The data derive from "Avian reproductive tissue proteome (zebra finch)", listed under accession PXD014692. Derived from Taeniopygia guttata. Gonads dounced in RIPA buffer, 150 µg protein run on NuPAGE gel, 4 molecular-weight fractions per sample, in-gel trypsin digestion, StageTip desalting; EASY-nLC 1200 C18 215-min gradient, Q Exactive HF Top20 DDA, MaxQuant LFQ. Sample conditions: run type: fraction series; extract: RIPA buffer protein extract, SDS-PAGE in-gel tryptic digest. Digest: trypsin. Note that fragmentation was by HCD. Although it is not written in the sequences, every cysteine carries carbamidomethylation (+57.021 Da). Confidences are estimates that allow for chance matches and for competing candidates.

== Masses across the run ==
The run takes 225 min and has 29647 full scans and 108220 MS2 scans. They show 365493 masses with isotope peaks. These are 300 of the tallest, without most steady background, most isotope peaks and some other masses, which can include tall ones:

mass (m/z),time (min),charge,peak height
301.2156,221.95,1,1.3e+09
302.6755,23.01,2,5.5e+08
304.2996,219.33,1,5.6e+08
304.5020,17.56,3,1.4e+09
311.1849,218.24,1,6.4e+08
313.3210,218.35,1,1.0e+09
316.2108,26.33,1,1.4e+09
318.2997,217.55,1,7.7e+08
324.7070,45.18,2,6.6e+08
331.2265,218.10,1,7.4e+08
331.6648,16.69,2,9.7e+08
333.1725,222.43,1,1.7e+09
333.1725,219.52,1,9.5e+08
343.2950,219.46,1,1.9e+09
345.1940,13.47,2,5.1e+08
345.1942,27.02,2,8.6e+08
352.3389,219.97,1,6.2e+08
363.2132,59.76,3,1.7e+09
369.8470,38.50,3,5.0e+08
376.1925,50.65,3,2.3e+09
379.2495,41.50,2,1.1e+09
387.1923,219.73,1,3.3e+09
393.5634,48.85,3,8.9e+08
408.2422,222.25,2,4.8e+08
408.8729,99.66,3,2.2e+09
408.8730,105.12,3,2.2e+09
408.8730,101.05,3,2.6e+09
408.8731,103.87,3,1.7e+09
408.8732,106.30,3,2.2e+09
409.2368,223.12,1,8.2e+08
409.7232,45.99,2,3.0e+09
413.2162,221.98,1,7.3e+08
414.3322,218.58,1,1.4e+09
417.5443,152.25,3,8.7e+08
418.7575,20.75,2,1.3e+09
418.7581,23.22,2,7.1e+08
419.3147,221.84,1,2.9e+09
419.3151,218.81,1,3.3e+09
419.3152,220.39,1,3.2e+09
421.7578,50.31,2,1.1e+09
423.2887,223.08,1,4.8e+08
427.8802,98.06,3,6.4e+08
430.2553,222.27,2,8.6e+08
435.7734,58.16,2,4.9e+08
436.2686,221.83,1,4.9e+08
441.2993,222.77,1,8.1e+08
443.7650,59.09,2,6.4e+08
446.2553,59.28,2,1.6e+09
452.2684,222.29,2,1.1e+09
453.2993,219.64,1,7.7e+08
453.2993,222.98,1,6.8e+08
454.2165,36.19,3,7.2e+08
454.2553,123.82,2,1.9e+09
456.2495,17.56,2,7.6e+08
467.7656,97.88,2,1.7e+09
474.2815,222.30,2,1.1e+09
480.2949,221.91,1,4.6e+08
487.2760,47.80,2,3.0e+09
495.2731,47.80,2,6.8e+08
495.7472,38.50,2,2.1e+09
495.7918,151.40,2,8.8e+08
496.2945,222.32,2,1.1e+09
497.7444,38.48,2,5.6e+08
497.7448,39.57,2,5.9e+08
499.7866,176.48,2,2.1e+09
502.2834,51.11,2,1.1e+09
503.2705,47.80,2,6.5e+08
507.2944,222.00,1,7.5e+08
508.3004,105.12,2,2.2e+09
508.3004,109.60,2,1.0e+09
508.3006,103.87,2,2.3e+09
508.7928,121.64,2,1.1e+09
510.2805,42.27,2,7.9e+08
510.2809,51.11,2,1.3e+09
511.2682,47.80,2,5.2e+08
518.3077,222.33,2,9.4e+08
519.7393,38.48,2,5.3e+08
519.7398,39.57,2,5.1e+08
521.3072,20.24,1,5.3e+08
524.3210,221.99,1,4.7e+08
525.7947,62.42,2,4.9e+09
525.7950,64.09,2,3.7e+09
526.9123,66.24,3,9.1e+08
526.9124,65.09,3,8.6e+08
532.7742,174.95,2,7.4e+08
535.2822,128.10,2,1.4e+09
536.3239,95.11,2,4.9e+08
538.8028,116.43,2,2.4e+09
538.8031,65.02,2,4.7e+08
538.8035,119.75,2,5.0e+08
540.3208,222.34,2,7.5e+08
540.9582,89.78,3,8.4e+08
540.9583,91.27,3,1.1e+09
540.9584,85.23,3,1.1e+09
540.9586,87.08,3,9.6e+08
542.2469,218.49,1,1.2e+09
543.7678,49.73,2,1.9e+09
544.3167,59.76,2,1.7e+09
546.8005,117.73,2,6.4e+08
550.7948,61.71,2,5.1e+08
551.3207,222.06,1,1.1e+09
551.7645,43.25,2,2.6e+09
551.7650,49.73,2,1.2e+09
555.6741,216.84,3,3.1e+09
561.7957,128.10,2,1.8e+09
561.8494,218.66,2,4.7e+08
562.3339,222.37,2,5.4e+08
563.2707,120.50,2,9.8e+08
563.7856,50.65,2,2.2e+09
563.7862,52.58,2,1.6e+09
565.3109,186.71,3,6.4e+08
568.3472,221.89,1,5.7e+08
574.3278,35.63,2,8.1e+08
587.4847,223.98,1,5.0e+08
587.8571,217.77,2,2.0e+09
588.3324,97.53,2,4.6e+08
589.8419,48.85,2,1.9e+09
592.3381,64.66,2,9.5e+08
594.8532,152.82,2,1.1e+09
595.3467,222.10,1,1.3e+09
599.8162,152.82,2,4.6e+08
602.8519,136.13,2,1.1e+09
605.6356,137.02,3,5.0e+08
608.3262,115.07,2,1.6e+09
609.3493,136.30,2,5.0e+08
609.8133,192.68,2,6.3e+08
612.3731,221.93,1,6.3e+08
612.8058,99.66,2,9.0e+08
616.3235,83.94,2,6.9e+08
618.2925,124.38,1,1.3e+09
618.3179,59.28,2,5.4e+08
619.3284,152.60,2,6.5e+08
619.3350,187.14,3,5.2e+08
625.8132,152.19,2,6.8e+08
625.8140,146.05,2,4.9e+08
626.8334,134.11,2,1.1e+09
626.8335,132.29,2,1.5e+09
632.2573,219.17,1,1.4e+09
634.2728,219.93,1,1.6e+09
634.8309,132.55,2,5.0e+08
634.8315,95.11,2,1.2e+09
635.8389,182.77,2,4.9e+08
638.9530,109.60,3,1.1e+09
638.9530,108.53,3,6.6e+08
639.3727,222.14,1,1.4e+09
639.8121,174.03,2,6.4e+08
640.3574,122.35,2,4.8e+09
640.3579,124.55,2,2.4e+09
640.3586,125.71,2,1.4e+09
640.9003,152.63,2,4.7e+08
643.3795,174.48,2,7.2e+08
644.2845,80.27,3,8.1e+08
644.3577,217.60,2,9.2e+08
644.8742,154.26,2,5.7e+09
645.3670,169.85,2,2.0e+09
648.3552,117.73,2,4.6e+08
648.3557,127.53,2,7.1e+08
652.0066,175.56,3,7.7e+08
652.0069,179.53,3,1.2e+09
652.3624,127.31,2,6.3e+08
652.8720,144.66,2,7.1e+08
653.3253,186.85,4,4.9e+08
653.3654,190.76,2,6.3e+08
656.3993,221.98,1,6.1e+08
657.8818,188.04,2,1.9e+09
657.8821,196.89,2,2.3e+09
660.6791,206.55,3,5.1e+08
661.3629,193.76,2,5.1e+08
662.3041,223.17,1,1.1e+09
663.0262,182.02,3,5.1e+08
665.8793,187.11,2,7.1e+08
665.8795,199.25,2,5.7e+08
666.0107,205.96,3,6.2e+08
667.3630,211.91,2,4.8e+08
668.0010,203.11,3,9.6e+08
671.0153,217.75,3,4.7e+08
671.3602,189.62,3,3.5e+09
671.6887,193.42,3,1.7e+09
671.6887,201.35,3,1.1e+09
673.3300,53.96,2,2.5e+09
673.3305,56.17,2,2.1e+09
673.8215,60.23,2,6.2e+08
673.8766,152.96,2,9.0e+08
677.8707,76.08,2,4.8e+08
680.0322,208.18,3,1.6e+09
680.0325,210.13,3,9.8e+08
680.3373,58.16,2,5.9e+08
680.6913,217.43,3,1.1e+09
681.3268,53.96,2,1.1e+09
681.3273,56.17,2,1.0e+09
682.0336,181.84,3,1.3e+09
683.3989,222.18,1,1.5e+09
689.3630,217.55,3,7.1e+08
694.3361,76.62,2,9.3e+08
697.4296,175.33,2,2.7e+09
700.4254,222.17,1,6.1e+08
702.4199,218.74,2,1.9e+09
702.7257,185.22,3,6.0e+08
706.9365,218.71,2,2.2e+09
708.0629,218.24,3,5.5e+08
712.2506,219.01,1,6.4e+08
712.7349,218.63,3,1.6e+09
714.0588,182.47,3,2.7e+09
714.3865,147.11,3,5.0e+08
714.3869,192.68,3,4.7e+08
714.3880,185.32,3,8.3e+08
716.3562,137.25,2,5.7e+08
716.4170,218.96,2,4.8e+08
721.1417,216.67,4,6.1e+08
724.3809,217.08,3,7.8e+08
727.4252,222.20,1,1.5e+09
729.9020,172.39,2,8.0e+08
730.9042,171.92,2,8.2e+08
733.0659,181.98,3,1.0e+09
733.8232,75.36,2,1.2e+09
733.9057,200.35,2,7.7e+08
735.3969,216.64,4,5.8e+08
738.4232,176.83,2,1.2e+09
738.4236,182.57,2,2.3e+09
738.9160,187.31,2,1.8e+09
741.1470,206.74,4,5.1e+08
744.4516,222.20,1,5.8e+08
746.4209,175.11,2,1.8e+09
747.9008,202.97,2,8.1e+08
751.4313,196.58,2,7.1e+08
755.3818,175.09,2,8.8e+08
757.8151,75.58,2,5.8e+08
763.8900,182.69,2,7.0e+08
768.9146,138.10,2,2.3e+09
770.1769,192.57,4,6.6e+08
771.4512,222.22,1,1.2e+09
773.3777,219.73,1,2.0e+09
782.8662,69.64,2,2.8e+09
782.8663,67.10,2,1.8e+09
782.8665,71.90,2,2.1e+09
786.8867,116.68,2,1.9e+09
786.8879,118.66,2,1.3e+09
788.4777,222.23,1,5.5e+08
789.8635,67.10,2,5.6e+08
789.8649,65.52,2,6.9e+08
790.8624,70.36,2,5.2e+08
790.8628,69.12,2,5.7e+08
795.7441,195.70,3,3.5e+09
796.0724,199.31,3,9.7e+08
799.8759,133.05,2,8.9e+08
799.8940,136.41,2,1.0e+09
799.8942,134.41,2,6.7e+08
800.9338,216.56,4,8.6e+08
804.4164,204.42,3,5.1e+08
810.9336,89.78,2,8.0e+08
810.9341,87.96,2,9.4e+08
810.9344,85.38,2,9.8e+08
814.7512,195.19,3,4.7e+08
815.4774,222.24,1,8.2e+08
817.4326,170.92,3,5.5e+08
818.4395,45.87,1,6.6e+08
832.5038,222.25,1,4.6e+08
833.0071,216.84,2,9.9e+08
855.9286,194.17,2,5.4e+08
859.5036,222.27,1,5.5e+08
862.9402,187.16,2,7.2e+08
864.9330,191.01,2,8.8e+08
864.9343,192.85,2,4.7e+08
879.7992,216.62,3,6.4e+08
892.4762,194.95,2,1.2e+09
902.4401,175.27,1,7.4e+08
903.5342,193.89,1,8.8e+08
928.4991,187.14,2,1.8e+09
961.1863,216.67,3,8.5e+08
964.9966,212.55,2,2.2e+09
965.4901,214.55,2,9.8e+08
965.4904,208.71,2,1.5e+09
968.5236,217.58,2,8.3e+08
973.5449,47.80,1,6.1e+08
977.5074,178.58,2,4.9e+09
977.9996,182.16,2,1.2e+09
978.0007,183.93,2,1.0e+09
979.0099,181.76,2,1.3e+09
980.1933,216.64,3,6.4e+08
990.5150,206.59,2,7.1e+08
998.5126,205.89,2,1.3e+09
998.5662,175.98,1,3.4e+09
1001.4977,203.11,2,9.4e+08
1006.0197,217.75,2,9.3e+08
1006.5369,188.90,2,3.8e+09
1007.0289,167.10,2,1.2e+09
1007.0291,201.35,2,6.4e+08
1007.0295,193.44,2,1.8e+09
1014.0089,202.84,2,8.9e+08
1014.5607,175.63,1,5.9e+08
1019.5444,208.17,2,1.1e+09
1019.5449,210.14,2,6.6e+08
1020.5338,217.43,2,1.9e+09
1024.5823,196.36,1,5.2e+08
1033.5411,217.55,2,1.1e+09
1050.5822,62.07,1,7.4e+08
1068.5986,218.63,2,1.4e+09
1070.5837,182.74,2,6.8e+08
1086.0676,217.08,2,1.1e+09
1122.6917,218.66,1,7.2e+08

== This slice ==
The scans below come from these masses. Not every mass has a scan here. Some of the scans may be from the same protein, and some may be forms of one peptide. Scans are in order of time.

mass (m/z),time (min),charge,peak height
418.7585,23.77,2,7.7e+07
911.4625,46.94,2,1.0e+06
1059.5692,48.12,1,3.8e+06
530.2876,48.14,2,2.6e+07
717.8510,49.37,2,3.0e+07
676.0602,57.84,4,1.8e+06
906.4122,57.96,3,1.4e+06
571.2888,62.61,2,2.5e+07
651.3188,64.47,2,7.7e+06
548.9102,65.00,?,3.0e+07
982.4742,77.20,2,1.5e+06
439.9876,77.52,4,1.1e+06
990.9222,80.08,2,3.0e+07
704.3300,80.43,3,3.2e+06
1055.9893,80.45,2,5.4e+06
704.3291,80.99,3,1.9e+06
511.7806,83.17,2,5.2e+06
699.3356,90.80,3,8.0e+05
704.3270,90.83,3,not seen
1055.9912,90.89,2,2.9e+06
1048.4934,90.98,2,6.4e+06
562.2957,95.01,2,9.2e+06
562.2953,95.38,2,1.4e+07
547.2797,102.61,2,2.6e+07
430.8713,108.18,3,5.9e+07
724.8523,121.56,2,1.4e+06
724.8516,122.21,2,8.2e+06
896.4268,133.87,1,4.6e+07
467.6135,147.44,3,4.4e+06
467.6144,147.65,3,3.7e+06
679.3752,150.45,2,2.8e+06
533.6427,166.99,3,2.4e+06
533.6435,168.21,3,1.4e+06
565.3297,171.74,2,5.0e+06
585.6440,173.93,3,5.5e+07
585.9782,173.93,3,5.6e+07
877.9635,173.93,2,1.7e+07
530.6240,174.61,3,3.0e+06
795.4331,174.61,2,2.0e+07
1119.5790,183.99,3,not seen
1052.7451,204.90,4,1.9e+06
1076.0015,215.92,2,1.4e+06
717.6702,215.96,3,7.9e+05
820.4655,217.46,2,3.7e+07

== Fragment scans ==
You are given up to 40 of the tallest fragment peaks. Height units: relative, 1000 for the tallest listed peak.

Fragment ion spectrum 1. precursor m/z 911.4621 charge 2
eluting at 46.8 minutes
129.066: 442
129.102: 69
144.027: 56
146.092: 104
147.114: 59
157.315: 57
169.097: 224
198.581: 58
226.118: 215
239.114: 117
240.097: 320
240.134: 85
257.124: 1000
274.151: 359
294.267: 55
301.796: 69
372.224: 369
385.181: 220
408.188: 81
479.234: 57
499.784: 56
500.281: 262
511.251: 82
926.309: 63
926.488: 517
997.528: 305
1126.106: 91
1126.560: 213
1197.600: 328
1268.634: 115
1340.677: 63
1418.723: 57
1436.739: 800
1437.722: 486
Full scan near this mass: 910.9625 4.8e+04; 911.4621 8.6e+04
Peak annotations: 129.066 [b2], 129.102 [y1-H2O], 147.114 [y1], 169.097 [PA internal], 226.118 [QP internal], 239.114 [b3-H2O], 240.097 [b3-NH3], 240.134 [PAA internal], 257.124 [b3], 372.224 [y3], 385.181 [b4], 500.281 [y5], 511.251 [PAAAEA internal], 926.488 [y9], 997.528 [y10], 1126.560 [y11], 1197.600 [y12], 1268.634 [y13], 1418.723 [y15-H2O], 1436.739 [y15]
Peptide: GAQQPAAAEAPETVGAPQK with an M+1 precursor
Posterior probability: 99%
Close rivals: none in contention

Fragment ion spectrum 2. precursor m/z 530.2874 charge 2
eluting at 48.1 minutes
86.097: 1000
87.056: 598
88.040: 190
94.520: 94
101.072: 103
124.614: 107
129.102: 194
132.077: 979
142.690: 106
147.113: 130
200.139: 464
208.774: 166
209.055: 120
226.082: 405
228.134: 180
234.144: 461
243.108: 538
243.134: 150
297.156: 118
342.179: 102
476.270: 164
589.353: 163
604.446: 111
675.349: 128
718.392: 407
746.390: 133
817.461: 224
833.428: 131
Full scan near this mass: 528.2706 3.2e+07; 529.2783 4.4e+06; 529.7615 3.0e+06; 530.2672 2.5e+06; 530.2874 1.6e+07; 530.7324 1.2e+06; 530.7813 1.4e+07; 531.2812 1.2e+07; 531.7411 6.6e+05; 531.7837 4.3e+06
Peak annotations: 86.097 [imm. L/I], 87.056 [a1], 101.072 [imm. Q], 129.102 [y1-H2O], 147.113 [y1], 200.139 [QV-CO internal], 226.082 [b2-NH3], 228.134 [QV internal], 234.144 [y2], 243.108 [b2], 243.134 [EL internal], 342.179 [b3], 476.270 [y4], 589.353 [y5], 718.392 [y6], 817.461 [y7]
Peptide: NQVELLESK
Posterior probability: 99%
Close rivals: none in contention

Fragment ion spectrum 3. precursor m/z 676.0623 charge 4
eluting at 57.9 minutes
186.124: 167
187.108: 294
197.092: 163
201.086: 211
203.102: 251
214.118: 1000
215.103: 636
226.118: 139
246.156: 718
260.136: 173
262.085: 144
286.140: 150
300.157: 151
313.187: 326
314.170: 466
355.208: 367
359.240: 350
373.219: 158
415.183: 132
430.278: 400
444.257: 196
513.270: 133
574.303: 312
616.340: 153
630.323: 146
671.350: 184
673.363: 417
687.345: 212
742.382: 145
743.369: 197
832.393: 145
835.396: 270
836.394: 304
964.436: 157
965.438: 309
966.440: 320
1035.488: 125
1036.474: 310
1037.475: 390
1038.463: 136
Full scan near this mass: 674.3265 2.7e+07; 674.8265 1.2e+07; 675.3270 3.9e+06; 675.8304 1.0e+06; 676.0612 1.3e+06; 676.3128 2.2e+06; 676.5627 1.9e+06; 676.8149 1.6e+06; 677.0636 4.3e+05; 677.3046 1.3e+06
Peak annotations: 203.102 [b2], 574.303 [y5], 832.393 [y7]
Peptide: TTCTKPATDIQHCAFHEEPQMAK
Posterior probability: 60%
Close rivals: something unlisted (40%)

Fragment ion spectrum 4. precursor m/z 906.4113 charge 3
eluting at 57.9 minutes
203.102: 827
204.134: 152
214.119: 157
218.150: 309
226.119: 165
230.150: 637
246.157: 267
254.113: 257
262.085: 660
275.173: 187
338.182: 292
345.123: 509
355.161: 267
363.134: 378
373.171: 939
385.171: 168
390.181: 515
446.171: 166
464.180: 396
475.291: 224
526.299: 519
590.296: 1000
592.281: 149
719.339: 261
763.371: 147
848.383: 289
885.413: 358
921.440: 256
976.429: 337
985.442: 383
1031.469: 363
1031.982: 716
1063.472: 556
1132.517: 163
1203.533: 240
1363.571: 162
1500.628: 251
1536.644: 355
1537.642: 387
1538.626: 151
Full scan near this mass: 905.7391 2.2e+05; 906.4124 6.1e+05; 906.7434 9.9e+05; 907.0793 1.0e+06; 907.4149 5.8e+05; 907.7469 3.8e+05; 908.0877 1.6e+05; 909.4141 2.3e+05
Peak annotations: 203.102 [b2], 218.150 [y2], 226.119 [PQ internal], 230.150 [TK internal], 262.085 [TC internal], 345.123 [b3-H2O], 355.161 [EPQ internal], 363.134 [b3], 385.171 [PATD internal], 390.181 [CTK internal], 446.171 [b4-H2O], 464.180 [b4], 526.299 [y5-CH4SO], 590.296 [y5], 592.281 [b5], 719.339 [y6], 848.383 [y7], 921.440 [y8-CH4SO], 976.429 [b9], 985.442 [y8], 1031.469 [y18-CH4SO²⁺], 1063.472 [y18²⁺], 1132.517 [y9], 1203.533 [y10], 1363.571 [y11], 1500.628 [y12]
Peptide: TTCTKPATDIQHCAFHEEPQM(ox)AK
Posterior probability: 99%
Close rivals: none in contention

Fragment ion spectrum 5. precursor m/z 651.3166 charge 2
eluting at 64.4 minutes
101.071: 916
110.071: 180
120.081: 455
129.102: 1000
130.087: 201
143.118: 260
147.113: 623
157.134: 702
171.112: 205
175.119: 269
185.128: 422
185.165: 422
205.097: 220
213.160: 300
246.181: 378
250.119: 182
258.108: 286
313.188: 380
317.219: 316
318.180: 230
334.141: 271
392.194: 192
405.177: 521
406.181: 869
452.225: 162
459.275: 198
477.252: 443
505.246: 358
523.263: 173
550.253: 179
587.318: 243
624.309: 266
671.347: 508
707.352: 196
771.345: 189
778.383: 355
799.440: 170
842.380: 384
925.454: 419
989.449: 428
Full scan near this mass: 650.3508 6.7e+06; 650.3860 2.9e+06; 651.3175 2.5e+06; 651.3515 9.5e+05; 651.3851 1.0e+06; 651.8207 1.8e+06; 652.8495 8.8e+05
Peak annotations: 101.071 [imm. Q], 120.081 [imm. F], 157.134 [a2], 175.119 [y1], 185.128 [b2], 313.188 [b3], 452.225 [y3], 523.263 [y4], 550.253 [y9-H2O²⁺], 624.309 [y5], 771.345 [y6], 778.383 [y7-CH4SO], 842.380 [y7], 925.454 [y8-CH4SO], 989.449 [y8]
Peptide: ALQFAM(ox)TAYNR
Posterior probability: 99%
Close rivals: none in contention

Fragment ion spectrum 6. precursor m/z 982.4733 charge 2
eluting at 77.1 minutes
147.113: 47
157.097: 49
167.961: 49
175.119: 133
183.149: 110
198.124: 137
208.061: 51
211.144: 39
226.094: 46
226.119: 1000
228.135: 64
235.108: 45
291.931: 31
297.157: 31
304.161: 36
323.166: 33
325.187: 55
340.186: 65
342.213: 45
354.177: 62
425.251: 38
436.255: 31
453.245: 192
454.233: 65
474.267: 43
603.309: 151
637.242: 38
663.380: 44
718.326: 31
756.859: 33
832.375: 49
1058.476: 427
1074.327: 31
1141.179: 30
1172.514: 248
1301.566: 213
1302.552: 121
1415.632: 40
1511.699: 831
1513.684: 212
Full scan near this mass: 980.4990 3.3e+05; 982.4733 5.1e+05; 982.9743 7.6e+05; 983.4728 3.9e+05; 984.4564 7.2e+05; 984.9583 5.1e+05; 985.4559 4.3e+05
Peak annotations: 157.097 [b2], 175.119 [y1], 183.149 [PI-CO internal], 198.124 [PQ-CO internal], 211.144 [PI internal], 226.119 [PQ internal], 228.135 [b3], 297.157 [APQ internal], 304.161 [y2], 325.187 [b4], 340.186 [PIE internal], 354.177 [GAPQ internal], 425.251 [a5], 436.255 [PQPI internal], 453.245 [b5], 474.267 [y4], 603.309 [y5], 663.380 [b7], 718.326 [y6], 832.375 [y7], 1058.476 [y9], 1172.514 [y10], 1301.566 [y11], 1511.699 [y13]
Peptide: VGAPQPIENPENDEGLER
Posterior probability: 99%
Close rivals: none in contention

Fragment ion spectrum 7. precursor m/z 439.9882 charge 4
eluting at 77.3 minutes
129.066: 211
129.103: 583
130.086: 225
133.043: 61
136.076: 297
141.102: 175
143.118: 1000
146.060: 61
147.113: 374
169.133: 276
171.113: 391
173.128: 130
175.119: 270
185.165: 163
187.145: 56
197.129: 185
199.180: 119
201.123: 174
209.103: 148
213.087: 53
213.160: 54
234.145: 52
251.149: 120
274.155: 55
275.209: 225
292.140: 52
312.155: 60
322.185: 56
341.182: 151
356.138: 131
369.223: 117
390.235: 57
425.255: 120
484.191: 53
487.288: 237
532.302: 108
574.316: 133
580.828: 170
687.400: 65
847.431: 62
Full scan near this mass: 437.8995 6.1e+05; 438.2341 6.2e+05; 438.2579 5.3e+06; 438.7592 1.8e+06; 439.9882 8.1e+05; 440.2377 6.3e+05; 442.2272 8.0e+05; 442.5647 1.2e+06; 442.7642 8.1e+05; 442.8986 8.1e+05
Peak annotations: 129.066 [b2], 175.119 [y1], 322.185 [y8³⁺], 369.223 [y3], 425.255 [y7²⁺], 484.191 [b5], 532.302 [y9²⁺], 580.828 [y10²⁺]
Peptide: GAM(ox)AHLPVDINPRPPR
Posterior probability: 99%
Close rivals: none in contention

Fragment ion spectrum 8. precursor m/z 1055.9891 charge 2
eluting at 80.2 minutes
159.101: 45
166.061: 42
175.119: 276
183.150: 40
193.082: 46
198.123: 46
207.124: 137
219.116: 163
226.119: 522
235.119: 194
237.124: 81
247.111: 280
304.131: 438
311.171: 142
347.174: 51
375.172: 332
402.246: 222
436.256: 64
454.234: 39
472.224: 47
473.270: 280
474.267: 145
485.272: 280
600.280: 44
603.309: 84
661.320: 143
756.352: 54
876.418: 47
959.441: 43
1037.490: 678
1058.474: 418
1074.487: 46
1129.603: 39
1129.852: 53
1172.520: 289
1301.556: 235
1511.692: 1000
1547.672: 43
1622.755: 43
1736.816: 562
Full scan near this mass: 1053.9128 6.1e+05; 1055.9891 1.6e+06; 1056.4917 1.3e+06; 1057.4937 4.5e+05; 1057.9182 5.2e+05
Against scan 6, this peptide measures about 147.03 Da heavier. The peaks in common include scan 6's y1, y4, y5, y9, y10, y11 and y13. Moved by the same mass: that scan's b2 to 304.131 (b3 here), b3 to 375.172 (b4 here), b4 to 472.224 (b5 here), b5 to 600.280 (b6 here).
Peak annotations: 175.119 [y1], 198.123 [PQ-CO internal], 219.116 [a2], 226.119 [PQ internal], 247.111 [b2], 304.131 [b3], 311.171 [b4-CH4SO], 347.174 [a4], 375.172 [b4], 436.256 [PQPI internal], 472.224 [b5], 474.267 [y4], 600.280 [b6], 603.309 [y5], 756.352 [y13²⁺], 1058.474 [y9], 1172.520 [y10], 1301.556 [y11], 1511.692 [y13], 1736.816 [y15]
Peptide: M(ox)VGAPQPIENPENDEGLER
Posterior probability: 99%
Close rivals: none in contention

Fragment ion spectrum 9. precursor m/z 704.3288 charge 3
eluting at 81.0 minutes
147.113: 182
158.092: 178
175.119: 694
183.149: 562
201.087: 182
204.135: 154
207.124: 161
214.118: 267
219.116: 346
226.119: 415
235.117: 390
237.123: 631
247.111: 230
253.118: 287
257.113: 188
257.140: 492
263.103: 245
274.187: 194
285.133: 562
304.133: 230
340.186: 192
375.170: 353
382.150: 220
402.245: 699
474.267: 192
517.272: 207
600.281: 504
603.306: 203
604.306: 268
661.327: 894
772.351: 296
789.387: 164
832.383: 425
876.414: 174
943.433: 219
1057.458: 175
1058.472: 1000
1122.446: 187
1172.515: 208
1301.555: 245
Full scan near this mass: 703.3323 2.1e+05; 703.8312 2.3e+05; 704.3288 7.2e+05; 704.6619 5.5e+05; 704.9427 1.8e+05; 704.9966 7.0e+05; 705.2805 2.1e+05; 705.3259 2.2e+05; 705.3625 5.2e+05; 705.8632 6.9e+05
The same neutral mass as scan 8, at another charge. Shared peaks include scan 8's b4, b6, y1, y4, y5, y9, y10 and y11.
Peak annotations: 158.092 [y1-NH3], 175.119 [y1], 219.116 [a2], 226.119 [GAP internal], 247.111 [b2], 304.133 [b3], 340.186 [PIE internal], 375.170 [b4], 474.267 [y4], 600.281 [b6], 603.306 [y5], 832.383 [y7], 1058.472 [y9], 1172.515 [y10], 1301.555 [y11]
Peptide: M(ox)VGAPQPIENPENDEGLER
Posterior probability: 99%
Close rivals: none in contention

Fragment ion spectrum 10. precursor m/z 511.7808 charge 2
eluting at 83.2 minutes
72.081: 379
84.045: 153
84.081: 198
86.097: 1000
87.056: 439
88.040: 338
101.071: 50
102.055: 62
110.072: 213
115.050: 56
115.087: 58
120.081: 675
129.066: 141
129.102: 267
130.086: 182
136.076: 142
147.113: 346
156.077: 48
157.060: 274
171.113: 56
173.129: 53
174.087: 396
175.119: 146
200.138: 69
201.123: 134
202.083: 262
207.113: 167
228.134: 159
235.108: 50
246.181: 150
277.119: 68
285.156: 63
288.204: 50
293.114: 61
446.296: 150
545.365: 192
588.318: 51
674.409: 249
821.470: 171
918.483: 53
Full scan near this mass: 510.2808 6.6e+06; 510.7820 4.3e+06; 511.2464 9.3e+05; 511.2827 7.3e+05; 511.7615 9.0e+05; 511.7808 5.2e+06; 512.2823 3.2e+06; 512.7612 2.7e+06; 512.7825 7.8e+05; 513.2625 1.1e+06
Peak annotations: 72.081 [imm. V], 84.045 [imm. E-H2O], 84.081 [imm. K-NH3], 86.097 [imm. L/I], 87.056 [a1], 102.055 [imm. E], 120.081 [imm. F], 129.102 [y1-H2O], 130.086 [y1-NH3], 147.113 [y1], 173.129 [SL-CO internal], 174.087 [a2], 201.123 [SL internal], 202.083 [b2], 207.113 [SF-CO internal], 235.108 [SF internal], 246.181 [y2], 277.119 [FE internal], 446.296 [y4], 545.365 [y5], 674.409 [y6], 821.470 [y7]
Peptide: NSFEVSLVK
Posterior probability: 99%
Close rivals: none in contention

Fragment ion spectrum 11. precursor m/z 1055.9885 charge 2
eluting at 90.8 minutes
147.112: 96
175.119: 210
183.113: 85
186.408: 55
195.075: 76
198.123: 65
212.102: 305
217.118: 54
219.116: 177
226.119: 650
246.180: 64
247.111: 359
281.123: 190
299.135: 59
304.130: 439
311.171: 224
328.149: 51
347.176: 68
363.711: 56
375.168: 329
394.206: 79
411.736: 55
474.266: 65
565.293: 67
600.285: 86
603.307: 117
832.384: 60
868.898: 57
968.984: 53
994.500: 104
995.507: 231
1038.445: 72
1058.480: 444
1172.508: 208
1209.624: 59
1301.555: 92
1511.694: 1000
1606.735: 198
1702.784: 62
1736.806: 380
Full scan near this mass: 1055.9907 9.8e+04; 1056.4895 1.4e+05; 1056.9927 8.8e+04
The same precursor as scan 8, but 11 min later. Recurring here: that scan's y1, y4, y5, y9, y10, y11, y13 and y15.
Peak annotations: 175.119 [y1], 183.113 [b2-CH4SO], 198.123 [PQ-CO internal], 212.102 [NP internal], 219.116 [a2], 226.119 [PQ internal], 247.111 [b2], 304.130 [b3], 311.171 [b4-CH4SO], 347.176 [a4], 375.168 [b4], 394.206 [APQP internal], 474.266 [y4], 565.293 [PQPIE internal], 600.285 [b6], 603.307 [y5], 832.384 [y7], 868.898 [y15²⁺], 1058.480 [y9], 1172.508 [y10], 1301.555 [y11], 1511.694 [y13], 1736.806 [y15]
Peptide: M(ox)VGAPQPIENPENDEGLER
Posterior probability: 99%
Close rivals: none in contention

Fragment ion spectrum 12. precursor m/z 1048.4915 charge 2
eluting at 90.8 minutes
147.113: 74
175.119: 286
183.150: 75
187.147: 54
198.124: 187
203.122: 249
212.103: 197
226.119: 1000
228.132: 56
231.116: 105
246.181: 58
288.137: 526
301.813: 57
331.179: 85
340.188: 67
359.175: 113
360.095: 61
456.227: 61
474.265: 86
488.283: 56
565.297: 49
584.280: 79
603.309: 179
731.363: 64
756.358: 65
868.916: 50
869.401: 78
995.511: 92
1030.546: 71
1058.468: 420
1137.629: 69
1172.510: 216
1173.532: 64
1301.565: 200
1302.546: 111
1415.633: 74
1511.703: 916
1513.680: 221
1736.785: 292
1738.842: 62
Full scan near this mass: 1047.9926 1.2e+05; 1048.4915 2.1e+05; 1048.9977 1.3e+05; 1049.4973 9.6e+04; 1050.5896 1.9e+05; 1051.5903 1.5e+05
Peak annotations: 175.119 [y1], 198.124 [PQ-CO internal], 203.122 [a2], 212.103 [NP internal], 226.119 [PQ internal], 228.132 [VGA internal], 231.116 [b2], 288.137 [b3], 331.179 [a4], 340.188 [PIE internal], 359.175 [b4], 456.227 [b5], 474.265 [y4], 565.297 [PQPIE internal], 584.280 [b6], 603.309 [y5], 756.358 [y13²⁺], 868.916 [y15²⁺], 1058.468 [y9], 1172.510 [y10], 1301.565 [y11], 1511.703 [y13], 1736.785 [y15]
Peptide: MVGAPQPIENPENDEGLER with an M+1 precursor
Posterior probability: 99%
Close rivals: none in contention

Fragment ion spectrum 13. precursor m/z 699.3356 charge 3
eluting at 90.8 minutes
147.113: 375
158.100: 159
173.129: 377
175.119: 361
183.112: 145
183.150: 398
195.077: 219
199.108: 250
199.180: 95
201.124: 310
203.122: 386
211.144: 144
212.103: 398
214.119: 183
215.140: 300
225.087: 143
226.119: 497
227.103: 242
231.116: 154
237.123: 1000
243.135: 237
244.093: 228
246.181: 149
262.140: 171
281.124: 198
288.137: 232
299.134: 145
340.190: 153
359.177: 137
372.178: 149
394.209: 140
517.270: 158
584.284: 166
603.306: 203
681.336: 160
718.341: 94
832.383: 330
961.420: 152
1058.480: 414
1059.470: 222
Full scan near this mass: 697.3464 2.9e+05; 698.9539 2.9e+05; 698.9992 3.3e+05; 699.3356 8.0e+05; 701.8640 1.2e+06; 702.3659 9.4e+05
Peak annotations: 175.119 [y1], 203.122 [a2], 226.119 [GAP internal], 231.116 [b2], 288.137 [b3], 340.190 [PIE internal], 359.177 [b4], 394.209 [APQP internal], 584.284 [b6], 603.306 [y5], 681.336 [b7], 718.341 [y6], 832.383 [y7], 961.420 [y8], 1058.480 [y9]
Peptide: MVGAPQPIENPENDEGLER with an M+1 precursor
Posterior probability: 98%
Close rivals: none in contention

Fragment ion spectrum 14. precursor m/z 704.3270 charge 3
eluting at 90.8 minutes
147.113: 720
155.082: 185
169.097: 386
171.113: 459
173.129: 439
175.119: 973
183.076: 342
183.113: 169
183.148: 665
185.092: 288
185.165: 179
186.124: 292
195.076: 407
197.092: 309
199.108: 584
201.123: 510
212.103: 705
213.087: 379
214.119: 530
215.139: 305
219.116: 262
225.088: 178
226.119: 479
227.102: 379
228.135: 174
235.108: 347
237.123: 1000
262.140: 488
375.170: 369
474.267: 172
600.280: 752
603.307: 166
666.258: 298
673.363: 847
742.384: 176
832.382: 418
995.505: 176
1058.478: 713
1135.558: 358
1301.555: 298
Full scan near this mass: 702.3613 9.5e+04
The same neutral mass as scan 11, at another charge and at about the same time. Shared peaks include scan 11's b4, b6, y1, y4, y5, y7, y9 and y11.
Peak annotations: 175.119 [y1], 183.113 [b2-CH4SO], 219.116 [a2], 226.119 [GAP internal], 228.135 [VGA internal], 375.170 [b4], 474.267 [y4], 600.280 [b6], 603.307 [y5], 832.382 [y7], 1058.478 [y9], 1301.555 [y11]
Peptide: M(ox)VGAPQPIENPENDEGLER
Posterior probability: 90%
Close rivals: none in contention

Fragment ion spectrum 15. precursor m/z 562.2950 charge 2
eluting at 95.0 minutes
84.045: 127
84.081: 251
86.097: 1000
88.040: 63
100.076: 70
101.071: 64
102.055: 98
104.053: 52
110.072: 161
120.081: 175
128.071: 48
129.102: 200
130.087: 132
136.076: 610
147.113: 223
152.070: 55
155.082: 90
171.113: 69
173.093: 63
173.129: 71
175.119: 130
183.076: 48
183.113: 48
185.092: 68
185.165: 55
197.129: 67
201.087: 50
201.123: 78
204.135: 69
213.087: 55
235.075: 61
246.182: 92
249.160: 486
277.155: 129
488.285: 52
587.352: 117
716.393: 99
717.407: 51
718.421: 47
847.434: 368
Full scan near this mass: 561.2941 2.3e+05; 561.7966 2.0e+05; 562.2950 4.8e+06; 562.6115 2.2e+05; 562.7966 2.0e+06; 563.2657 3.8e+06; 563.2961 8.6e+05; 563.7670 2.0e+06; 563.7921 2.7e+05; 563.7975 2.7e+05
Peak annotations: 84.045 [imm. E-H2O], 86.097 [imm. L/I], 102.055 [imm. E], 104.053 [imm. M], 136.076 [imm. Y], 175.119 [y1], 249.160 [a2], 277.155 [b2], 488.285 [y4], 587.352 [y5], 716.393 [y6], 847.434 [y7]
Peptide: YIMEVEIAR
Posterior probability: 99%
Close rivals: none in contention

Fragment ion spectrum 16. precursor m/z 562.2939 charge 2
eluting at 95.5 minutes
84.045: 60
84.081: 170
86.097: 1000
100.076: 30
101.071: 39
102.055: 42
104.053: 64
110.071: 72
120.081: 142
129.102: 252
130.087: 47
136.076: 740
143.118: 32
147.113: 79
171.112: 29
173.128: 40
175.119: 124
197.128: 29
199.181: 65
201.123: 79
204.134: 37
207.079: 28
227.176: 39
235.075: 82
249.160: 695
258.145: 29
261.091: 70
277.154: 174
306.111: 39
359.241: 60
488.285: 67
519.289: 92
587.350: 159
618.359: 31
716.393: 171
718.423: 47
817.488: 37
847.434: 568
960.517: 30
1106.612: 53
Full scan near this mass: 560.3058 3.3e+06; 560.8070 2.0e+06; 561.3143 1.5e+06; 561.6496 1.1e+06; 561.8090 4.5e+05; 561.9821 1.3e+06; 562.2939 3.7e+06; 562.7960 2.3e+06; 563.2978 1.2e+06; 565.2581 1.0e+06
Same precursor as scan 15. Recurring here: that scan's b2, y1, y4, y5, y6 and y7.
Peak annotations: 84.045 [imm. E-H2O], 86.097 [imm. L/I], 102.055 [imm. E], 104.053 [imm. M], 136.076 [imm. Y], 175.119 [y1], 249.160 [a2], 261.091 [ME internal], 277.154 [b2], 359.241 [y3], 488.285 [y4], 587.350 [y5], 716.393 [y6], 847.434 [y7], 960.517 [y8]
Peptide: YIMEVEIAR
Posterior probability: 99%
Close rivals: none in contention

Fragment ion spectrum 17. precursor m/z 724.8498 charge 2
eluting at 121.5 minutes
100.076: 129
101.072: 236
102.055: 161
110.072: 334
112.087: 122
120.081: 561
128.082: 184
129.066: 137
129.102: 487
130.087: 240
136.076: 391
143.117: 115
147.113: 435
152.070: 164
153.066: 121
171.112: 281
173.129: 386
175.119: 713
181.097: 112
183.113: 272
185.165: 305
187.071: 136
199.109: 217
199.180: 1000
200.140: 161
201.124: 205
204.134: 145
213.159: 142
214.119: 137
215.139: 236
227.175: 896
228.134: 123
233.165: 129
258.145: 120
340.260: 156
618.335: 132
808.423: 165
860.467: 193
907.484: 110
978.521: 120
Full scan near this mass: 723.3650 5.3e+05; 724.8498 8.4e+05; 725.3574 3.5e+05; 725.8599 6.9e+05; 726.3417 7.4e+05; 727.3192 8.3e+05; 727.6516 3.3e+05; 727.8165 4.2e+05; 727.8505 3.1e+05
Peak annotations: 102.055 [a1], 112.087 [imm. R-NH3], 175.119 [y1], 618.335 [y5], 860.467 [y7]
Peptide: EDGSTVELWSGIR
Posterior probability: 90%
Close rivals: none in contention

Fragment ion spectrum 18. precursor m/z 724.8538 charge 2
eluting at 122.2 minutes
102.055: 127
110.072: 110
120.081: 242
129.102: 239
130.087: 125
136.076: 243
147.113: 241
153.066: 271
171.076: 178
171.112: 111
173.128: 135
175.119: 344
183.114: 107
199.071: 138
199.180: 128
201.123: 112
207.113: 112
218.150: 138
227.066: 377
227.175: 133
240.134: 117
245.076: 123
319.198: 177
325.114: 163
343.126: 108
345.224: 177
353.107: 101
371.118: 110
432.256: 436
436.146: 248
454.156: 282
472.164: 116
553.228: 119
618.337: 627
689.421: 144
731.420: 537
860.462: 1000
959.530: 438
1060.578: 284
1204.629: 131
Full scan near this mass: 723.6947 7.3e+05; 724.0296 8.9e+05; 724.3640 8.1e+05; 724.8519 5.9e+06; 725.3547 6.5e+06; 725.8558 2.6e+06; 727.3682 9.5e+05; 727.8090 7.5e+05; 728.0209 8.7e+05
The same precursor as scan 17. Recurring here: that scan's y1, y5 and y7.
Peak annotations: 102.055 [a1], 171.112 [GI internal], 173.128 [TV-CO internal], 175.119 [y1], 183.114 [TV-H2O internal], 201.123 [TV internal], 227.066 [b2-H2O], 245.076 [b2], 345.224 [y3], 371.118 [b4-H2O], 432.256 [y4], 472.164 [b5-H2O], 618.337 [y5], 731.420 [y6], 860.462 [y7], 959.530 [y8], 1060.578 [y9], 1204.629 [y11]
Peptide: EDGSTVELWSGIR
Posterior probability: 99%
Close rivals: none in contention

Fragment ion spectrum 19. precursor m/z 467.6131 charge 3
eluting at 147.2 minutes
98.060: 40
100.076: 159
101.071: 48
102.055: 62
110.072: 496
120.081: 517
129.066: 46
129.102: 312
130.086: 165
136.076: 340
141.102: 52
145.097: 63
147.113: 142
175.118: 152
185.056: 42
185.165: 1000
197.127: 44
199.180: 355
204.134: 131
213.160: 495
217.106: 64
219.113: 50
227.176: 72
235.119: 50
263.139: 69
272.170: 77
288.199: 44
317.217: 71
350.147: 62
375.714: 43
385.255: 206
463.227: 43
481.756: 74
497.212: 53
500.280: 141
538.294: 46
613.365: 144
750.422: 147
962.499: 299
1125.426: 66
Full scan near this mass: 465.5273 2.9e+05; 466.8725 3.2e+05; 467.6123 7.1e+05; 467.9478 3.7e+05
Peak annotations: 110.072 [imm. H], 175.118 [y1], 185.165 [a2], 199.180 [IL-CO internal], 213.160 [b2], 227.176 [IL internal], 272.170 [y2], 350.147 [PDH internal], 375.714 [y6²⁺], 385.255 [y3], 463.227 [LPDH internal], 481.756 [y8²⁺], 500.280 [y4], 538.294 [y9²⁺], 613.365 [y5], 750.422 [y6], 962.499 [y8]
Peptide: IVILPDHLDIPR
Posterior probability: 99%
Close rivals: none in contention

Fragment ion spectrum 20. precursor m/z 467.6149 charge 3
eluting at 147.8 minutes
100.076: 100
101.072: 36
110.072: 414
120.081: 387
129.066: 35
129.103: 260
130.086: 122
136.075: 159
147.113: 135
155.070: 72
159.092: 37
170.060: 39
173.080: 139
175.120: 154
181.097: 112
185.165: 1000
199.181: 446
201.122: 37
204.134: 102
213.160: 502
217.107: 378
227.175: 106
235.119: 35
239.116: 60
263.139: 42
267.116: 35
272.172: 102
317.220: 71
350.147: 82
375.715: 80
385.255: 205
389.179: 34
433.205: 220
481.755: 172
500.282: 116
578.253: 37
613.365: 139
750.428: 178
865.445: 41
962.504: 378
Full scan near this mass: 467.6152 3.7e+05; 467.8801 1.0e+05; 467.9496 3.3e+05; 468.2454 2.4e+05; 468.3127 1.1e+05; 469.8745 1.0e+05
Same precursor as scan 19. Recurring here: that scan's y2, y3, y4, y5, y6, y6²⁺, y8 and y8²⁺.
Peak annotations: 110.072 [imm. H], 175.120 [y1], 185.165 [a2], 199.181 [IL-CO internal], 213.160 [b2], 227.175 [IL internal], 272.172 [y2], 350.147 [PDH internal], 375.715 [y6²⁺], 385.255 [y3], 481.755 [y8²⁺], 500.282 [y4], 578.253 [PDHLD internal], 613.365 [y5], 750.428 [y6], 865.445 [y7], 962.504 [y8]
Peptide: IVILPDHLDIPR
Posterior probability: 99%
Close rivals: none in contention

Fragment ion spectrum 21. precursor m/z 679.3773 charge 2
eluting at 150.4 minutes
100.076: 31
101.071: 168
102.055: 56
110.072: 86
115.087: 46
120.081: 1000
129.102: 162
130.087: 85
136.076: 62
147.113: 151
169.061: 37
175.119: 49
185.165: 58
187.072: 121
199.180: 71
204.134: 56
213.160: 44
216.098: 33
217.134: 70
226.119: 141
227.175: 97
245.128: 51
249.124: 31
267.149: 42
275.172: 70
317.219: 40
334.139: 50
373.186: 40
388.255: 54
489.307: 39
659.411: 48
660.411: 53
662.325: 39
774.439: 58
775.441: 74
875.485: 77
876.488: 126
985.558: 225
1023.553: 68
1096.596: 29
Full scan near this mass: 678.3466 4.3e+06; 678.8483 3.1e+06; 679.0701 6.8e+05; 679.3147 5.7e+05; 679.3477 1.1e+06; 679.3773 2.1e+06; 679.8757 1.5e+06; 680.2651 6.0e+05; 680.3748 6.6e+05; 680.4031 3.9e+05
Peak annotations: 101.071 [imm. Q], 102.055 [imm. E], 120.081 [imm. F], 129.102 [y1-H2O], 130.087 [y1-NH3], 147.113 [y1], 217.134 [a2], 226.119 [PQ internal], 245.128 [b2], 373.186 [b3], 985.558 [y9], 1096.596 [y10-NH3]
Peptide: FPQPETVVEALK
Posterior probability: 90%
Close rivals: none in contention

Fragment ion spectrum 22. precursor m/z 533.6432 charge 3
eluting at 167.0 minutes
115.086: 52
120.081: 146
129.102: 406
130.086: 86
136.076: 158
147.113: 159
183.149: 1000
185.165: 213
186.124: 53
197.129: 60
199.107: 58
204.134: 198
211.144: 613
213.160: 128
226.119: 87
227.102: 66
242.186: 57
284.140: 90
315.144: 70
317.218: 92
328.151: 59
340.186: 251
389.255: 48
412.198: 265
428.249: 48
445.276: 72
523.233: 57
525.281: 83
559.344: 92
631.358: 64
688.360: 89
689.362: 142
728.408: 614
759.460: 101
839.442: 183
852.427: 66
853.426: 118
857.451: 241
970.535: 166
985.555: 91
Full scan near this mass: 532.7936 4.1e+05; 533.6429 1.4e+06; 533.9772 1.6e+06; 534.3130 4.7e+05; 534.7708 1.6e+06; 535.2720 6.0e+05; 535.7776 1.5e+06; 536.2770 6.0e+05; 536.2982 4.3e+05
Peak annotations: 120.081 [imm. F], 129.102 [y1-H2O], 130.086 [y1-NH3], 147.113 [y1], 186.124 [b3-H2O²⁺], 242.186 [b2], 389.255 [b3], 559.344 [y5], 759.460 [y7], 985.555 [y9]
Peptide: LKFPQPETVVEALK
Posterior probability: 90%
Close rivals: none in contention

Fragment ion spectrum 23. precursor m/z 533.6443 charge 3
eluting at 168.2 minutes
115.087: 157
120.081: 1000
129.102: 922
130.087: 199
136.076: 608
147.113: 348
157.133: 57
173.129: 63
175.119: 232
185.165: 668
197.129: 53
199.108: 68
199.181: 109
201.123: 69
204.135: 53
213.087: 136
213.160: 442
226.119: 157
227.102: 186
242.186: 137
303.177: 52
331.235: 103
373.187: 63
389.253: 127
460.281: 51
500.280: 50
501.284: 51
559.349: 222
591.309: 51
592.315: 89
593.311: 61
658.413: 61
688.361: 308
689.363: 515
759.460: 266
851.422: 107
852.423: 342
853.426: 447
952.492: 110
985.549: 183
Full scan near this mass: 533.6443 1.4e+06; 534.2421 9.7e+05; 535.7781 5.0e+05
Same precursor as scan 22. The peaks in common include scan 22's b2, b3, y1, y5, y7 and y9.
Peak annotations: 120.081 [imm. F], 129.102 [y1-H2O], 130.087 [y1-NH3], 147.113 [y1], 242.186 [b2], 331.235 [y3], 373.187 [FPQ internal], 389.253 [b3], 460.281 [y4], 501.284 [KFPQ internal], 559.349 [y5], 658.413 [y6], 759.460 [y7], 985.549 [y9]
Peptide: LKFPQPETVVEALK
Posterior probability: 99%
Close rivals: none in contention

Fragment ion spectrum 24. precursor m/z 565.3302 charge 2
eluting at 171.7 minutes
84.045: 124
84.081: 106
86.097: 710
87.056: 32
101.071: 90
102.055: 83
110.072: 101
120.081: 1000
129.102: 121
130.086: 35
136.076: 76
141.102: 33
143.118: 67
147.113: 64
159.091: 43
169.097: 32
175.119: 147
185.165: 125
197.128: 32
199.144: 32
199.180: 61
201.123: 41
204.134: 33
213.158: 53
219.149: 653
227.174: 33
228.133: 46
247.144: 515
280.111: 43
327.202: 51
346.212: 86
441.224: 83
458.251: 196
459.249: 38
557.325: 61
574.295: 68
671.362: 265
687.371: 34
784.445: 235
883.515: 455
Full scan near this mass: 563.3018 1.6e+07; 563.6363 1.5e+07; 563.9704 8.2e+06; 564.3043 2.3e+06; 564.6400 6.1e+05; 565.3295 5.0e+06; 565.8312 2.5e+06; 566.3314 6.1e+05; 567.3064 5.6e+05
Peak annotations: 86.097 [imm. L/I], 87.056 [imm. N], 120.081 [imm. F], 159.091 [imm. W], 175.119 [y1], 185.165 [VL-CO internal], 197.128 [VP internal], 199.144 [VV internal], 213.158 [VL internal], 219.149 [a2], 228.133 [LN internal], 247.144 [b2], 327.202 [VLN internal], 346.212 [b3], 441.224 [y3-NH3], 458.251 [y3], 557.325 [y4], 671.362 [y5], 784.445 [y6], 883.515 [y7]
Peptide: FVVLNVPWR
Posterior probability: 99%
Close rivals: none in contention

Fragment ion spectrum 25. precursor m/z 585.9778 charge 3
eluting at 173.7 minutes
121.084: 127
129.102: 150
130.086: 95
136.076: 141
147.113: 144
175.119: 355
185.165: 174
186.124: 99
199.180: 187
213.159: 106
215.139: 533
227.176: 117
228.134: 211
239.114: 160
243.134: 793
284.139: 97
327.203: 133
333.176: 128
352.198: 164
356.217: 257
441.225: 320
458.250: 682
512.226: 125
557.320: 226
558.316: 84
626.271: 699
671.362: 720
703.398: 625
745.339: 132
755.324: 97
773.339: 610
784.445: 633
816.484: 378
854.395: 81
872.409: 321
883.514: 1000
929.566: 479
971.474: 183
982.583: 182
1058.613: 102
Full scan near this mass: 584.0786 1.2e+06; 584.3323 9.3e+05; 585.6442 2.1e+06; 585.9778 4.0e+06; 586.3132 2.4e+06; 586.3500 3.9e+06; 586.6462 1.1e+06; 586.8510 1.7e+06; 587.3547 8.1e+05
Peak annotations: 175.119 [y1], 185.165 [VL-CO internal], 213.159 [VL internal], 215.139 [TI internal], 228.134 [LN internal], 239.114 [b2], 284.139 [PW internal], 327.203 [VLN internal], 352.198 [b3], 441.225 [y3-NH3], 458.250 [y3], 512.226 [b4], 557.320 [y4], 626.271 [b5], 671.362 [y5], 745.339 [a6], 755.324 [b6-H2O], 773.339 [b6], 784.445 [y6], 854.395 [b7-H2O], 872.409 [b7], 883.514 [y7], 971.474 [b8], 982.583 [y8]
Peptide: HTICNFVVLNVPWR with an M+1 precursor
Posterior probability: 99%
Close rivals: none in contention

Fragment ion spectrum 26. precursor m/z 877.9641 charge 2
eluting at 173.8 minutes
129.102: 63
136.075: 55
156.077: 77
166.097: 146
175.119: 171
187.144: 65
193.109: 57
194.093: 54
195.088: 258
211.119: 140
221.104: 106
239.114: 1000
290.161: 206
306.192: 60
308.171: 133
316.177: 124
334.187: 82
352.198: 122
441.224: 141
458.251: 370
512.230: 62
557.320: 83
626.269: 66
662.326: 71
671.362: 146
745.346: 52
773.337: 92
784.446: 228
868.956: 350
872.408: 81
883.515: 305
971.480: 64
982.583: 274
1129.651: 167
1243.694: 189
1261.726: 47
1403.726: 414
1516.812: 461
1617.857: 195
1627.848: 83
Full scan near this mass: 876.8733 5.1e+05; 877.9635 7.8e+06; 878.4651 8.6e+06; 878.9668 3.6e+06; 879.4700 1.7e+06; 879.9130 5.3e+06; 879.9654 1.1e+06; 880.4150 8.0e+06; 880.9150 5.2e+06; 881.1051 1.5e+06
Against scan 24, the neutral mass is about 625.27 Da heavier. Recurring here: scan 24's y1, y3, y4, y5, y6 and y7. Moved by the same mass: scan 24's b2 to 872.408 (b7 here), b3 to 971.480 (b8 here).
Peak annotations: 175.119 [y1], 211.119 [a2], 221.104 [b2-H2O], 239.114 [b2], 334.187 [b3-H2O], 352.198 [b3], 441.224 [y3-NH3], 458.251 [y3], 512.230 [b4], 557.320 [y4], 626.269 [b5], 671.362 [y5], 745.346 [a6], 773.337 [b6], 784.446 [y6], 868.956 [prec-H2O²⁺], 872.408 [b7], 883.515 [y7], 971.480 [b8], 982.583 [y8], 1129.651 [y9], 1243.694 [y10], 1403.726 [y11], 1516.812 [y12], 1617.857 [y13]
Peptide: HTICNFVVLNVPWR
Posterior probability: 99%
Close rivals: none in contention

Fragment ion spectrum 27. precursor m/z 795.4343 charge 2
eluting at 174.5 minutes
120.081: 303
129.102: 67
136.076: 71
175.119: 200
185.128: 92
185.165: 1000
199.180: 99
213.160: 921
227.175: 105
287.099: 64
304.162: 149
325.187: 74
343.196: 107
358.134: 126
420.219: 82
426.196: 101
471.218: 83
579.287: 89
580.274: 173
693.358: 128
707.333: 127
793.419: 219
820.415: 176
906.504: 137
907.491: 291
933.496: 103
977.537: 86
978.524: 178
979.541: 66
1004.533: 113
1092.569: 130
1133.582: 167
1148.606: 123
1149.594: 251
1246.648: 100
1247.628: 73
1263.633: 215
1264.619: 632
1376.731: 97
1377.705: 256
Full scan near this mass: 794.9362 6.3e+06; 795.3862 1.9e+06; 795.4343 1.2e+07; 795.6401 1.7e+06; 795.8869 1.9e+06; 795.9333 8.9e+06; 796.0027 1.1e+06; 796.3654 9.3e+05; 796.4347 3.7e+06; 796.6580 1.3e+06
Peak annotations: 175.119 [y1], 185.128 [b2], 325.187 [b4-H2O], 343.196 [b4], 420.219 [y4], 707.333 [y7], 820.415 [y8], 933.496 [y9], 1004.533 [y10], 1133.582 [y11], 1246.648 [y12]
Peptide: IASAIEAILTADSASR with an M+1 precursor
Posterior probability: 99%
Close rivals: none in contention

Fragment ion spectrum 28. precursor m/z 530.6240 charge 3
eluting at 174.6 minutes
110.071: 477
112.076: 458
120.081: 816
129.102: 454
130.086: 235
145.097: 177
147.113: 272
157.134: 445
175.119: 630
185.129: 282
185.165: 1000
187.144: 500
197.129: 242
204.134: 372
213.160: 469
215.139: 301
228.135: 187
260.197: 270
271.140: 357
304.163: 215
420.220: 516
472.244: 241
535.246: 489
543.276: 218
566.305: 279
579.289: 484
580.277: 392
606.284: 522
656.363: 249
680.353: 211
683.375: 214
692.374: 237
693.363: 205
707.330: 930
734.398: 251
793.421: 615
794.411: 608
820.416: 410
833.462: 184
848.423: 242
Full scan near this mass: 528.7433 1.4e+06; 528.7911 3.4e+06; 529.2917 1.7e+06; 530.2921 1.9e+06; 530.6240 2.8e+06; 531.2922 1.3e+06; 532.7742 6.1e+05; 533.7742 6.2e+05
Peak annotations: 157.134 [a2], 175.119 [y1], 185.129 [b2], 420.220 [y4], 535.246 [y5], 606.284 [y6], 656.363 [b7], 707.330 [y7], 820.416 [y8]
Peptide: IASAIEAILTADSASR with an M+1 precursor
Posterior probability: 99%
Close rivals: none in contention

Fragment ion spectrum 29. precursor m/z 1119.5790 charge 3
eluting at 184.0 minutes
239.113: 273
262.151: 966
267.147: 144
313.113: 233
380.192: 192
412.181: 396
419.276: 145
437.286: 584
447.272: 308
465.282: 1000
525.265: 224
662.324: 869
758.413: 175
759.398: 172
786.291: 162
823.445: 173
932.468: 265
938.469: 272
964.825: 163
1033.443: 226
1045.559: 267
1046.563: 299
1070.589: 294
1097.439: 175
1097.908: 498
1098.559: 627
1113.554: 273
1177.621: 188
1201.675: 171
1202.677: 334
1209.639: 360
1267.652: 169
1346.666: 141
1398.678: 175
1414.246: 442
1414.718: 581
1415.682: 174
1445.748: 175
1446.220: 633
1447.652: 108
Peak annotations: none
Peptide: not identified

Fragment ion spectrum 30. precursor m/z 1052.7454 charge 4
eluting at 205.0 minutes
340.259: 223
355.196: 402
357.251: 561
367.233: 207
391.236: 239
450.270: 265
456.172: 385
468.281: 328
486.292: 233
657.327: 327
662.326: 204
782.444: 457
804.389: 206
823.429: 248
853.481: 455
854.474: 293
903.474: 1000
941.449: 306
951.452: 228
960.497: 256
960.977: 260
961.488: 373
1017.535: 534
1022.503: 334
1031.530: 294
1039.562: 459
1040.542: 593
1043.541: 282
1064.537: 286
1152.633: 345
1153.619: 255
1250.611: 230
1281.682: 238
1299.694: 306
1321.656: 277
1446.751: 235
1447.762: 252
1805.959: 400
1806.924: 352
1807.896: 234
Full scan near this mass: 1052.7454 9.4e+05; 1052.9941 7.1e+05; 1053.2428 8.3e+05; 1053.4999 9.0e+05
Peak annotations: 367.233 [b4-H2O], 391.236 [y3], 456.172 [PDGAD internal], 468.281 [b5-H2O], 486.292 [b5], 662.326 [PNLAEH internal], 823.429 [y7], 903.474 [y16²⁺], 941.449 [b10], 960.497 [y8], 960.977 [y17²⁺], 1017.535 [y18²⁺], 1022.503 [b11-H2O], 1031.530 [y9], 1040.542 [b11], 1281.682 [y11], 1805.959 [y16]
Peptide: LGTITPDGADVYSYDEDDM(ox)VLDPNLAEHLAHFGIDMLK with an M+1 precursor
Posterior probability: 90%
Close rivals: none in contention

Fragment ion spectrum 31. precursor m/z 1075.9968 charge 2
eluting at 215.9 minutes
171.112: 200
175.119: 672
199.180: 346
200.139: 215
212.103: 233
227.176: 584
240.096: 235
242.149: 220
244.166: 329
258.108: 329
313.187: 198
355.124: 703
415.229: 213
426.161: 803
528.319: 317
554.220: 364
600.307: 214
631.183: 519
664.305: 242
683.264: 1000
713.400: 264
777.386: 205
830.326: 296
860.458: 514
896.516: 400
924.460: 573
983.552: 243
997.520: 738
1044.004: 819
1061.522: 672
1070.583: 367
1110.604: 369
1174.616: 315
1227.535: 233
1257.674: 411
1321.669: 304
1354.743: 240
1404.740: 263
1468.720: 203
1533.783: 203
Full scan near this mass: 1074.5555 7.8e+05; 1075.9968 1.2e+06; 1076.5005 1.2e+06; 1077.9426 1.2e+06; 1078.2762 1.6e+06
Peak annotations: 175.119 [y1], 212.103 [a2], 240.096 [b2], 258.108 [QE internal], 355.124 [b3], 426.161 [b4], 554.220 [b5], 600.307 [y5-CH4SO], 664.305 [y5], 683.264 [b6], 777.386 [y6], 830.326 [b7], 860.458 [y7-CH4SO], 924.460 [y7], 997.520 [y8-CH4SO], 1044.004 [prec-CH4SO²⁺], 1061.522 [y8], 1110.604 [y9-CH4SO], 1174.616 [y9], 1227.535 [b10], 1257.674 [y10-CH4SO], 1321.669 [y10], 1404.740 [y11-CH4SO], 1468.720 [y11], 1533.783 [y12-CH4SO]
Peptide: (pyro)-QQDAQEFFLHFINM(ox)VER
Posterior probability: 99%
Close rivals: none in contention

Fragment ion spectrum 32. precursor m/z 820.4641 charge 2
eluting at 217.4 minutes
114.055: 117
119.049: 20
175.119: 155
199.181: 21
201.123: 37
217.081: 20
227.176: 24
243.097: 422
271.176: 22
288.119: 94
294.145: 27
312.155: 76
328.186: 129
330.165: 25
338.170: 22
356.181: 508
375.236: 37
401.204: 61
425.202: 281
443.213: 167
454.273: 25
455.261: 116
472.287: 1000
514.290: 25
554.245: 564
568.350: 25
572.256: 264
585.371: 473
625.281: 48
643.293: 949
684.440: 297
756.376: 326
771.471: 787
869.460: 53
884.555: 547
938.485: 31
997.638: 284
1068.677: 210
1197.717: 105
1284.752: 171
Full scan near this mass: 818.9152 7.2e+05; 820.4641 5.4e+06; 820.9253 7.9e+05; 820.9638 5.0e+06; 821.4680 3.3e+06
Peak annotations: 114.055 [b1], 175.119 [y1], 199.181 [LL-CO internal], 201.123 [LS internal], 217.081 [SE internal], 227.176 [LL internal], 243.097 [b2], 271.176 [y2-NH3], 288.119 [SEA internal], 312.155 [ELS-H2O internal], 328.186 [a3], 330.165 [ELS internal], 338.170 [b3-H2O], 356.181 [b3], 375.236 [y3], 401.204 [LSEA internal], 425.202 [b4-H2O], 443.213 [b4], 454.273 [y4-H2O], 455.261 [y4-NH3], 472.287 [y4], 554.245 [b5-H2O], 568.350 [y5-NH3], 572.256 [b5], 585.371 [y5], 625.281 [b6-H2O], 643.293 [b6], 684.440 [y6], 756.376 [b7], 771.471 [y7], 869.460 [b8], 884.555 [y8], 938.485 [b9-H2O], 997.638 [y9], 1068.677 [y10], 1197.717 [y11], 1284.752 [y12]
Peptide: (ac)-AELSEALLSVLPSIR
Posterior probability: 99%
Close rivals: none in contention

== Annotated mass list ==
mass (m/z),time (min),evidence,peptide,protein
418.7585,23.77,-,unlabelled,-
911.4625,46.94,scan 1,GAQQPAAAEAPETVGAPQK with an M+1 precursor,Selenoprotein H (A0A674GVP1)
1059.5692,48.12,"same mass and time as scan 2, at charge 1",NQVELLESK,Egg-white cystatin (A0A674HJZ6)
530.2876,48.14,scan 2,NQVELLESK,Egg-white cystatin (A0A674HJZ6)
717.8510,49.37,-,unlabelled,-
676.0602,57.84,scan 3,TTCTKPATDIQHCAFHEEPQMAK (uncertain),"Egg-white cystatin (A0A674HJZ6), if the peptide is right"
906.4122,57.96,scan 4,TTCTKPATDIQHCAFHEEPQM(ox)AK,Egg-white cystatin (A0A674HJZ6)
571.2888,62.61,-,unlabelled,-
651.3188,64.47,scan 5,ALQFAM(ox)TAYNR,Egg-white cystatin (A0A674HJZ6)
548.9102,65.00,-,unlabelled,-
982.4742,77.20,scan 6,VGAPQPIENPENDEGLER,Egg-white cystatin (A0A674HJZ6)
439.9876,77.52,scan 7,GAM(ox)AHLPVDINPRPPR,Selenoprotein H (A0A674GVP1)
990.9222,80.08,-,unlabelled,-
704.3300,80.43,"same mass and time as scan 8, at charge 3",M(ox)VGAPQPIENPENDEGLER,Egg-white cystatin (A0A674HJZ6)
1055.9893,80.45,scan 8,M(ox)VGAPQPIENPENDEGLER,Egg-white cystatin (A0A674HJZ6)
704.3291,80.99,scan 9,M(ox)VGAPQPIENPENDEGLER,Egg-white cystatin (A0A674HJZ6)
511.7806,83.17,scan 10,NSFEVSLVK,Selenoprotein H (A0A674GVP1)
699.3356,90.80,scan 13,MVGAPQPIENPENDEGLER with an M+1 precursor,Egg-white cystatin (A0A674HJZ6)
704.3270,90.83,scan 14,M(ox)VGAPQPIENPENDEGLER,Egg-white cystatin (A0A674HJZ6)
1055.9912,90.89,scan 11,M(ox)VGAPQPIENPENDEGLER,Egg-white cystatin (A0A674HJZ6)
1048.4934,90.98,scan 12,MVGAPQPIENPENDEGLER with an M+1 precursor,Egg-white cystatin (A0A674HJZ6)
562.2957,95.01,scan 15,YIMEVEIAR,Egg-white cystatin (A0A674HJZ6)
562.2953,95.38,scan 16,YIMEVEIAR,Egg-white cystatin (A0A674HJZ6)
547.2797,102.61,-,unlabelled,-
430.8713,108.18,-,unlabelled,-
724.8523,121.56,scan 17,EDGSTVELWSGIR,Selenoprotein H (A0A674GVP1)
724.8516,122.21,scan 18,EDGSTVELWSGIR,Selenoprotein H (A0A674GVP1)
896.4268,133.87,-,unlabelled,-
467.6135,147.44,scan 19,IVILPDHLDIPR,USP5
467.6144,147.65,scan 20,IVILPDHLDIPR,USP5
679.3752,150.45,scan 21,FPQPETVVEALK,Selenoprotein H (A0A674GVP1)
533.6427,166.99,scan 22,LKFPQPETVVEALK,Selenoprotein H (A0A674GVP1)
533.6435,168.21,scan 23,LKFPQPETVVEALK,Selenoprotein H (A0A674GVP1)
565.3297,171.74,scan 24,FVVLNVPWR,Egg-white cystatin (A0A674HJZ6)
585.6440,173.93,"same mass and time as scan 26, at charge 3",HTICNFVVLNVPWR,Egg-white cystatin (A0A674HJZ6)
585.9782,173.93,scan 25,HTICNFVVLNVPWR with an M+1 precursor,Egg-white cystatin (A0A674HJZ6)
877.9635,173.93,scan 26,HTICNFVVLNVPWR,Egg-white cystatin (A0A674HJZ6)
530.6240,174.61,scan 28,IASAIEAILTADSASR with an M+1 precursor,USP5
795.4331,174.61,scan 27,IASAIEAILTADSASR with an M+1 precursor,USP5
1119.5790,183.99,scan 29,unlabelled,-
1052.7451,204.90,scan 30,LGTITPDGADVYSYDEDDM(ox)VLDPNLAEHLAHFGIDMLK with an M+1 precursor,USP5
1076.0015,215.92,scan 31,(pyro)-QQDAQEFFLHFINM(ox)VER,USP5
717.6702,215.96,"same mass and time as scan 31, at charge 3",(pyro)-QQDAQEFFLHFINM(ox)VER,USP5
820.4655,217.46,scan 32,(ac)-AELSEALLSVLPSIR,USP5

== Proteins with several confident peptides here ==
- Scans 1, 7, 10, 17, 18, 21, 22 and 23: 6 peptides of Selenoprotein H (A0A674GVP1). These scans cover residues 9-27, 56-71, 73-94 and 101-114 of its 118 residues.
- Scans 2, 4, 5, 6, 8, 9, 11, 12, 13, 14, 15, 16, 24, 25 and 26: 8 peptides of Egg-white cystatin (LOC100190483, A0A674HJZ6). These scans cover residues 32-61 and 87-141 of its 236 residues. Scan 3 may belong here too.
- Scans 19, 20, 27, 28, 30, 31 and 32: 5 peptides of Ubiquitin carboxyl-terminal hydrolase (USP5, H0ZSU5). These scans cover residues 2-16, 121-132, 146-161, 247-284 and 430-446 of its 832 residues.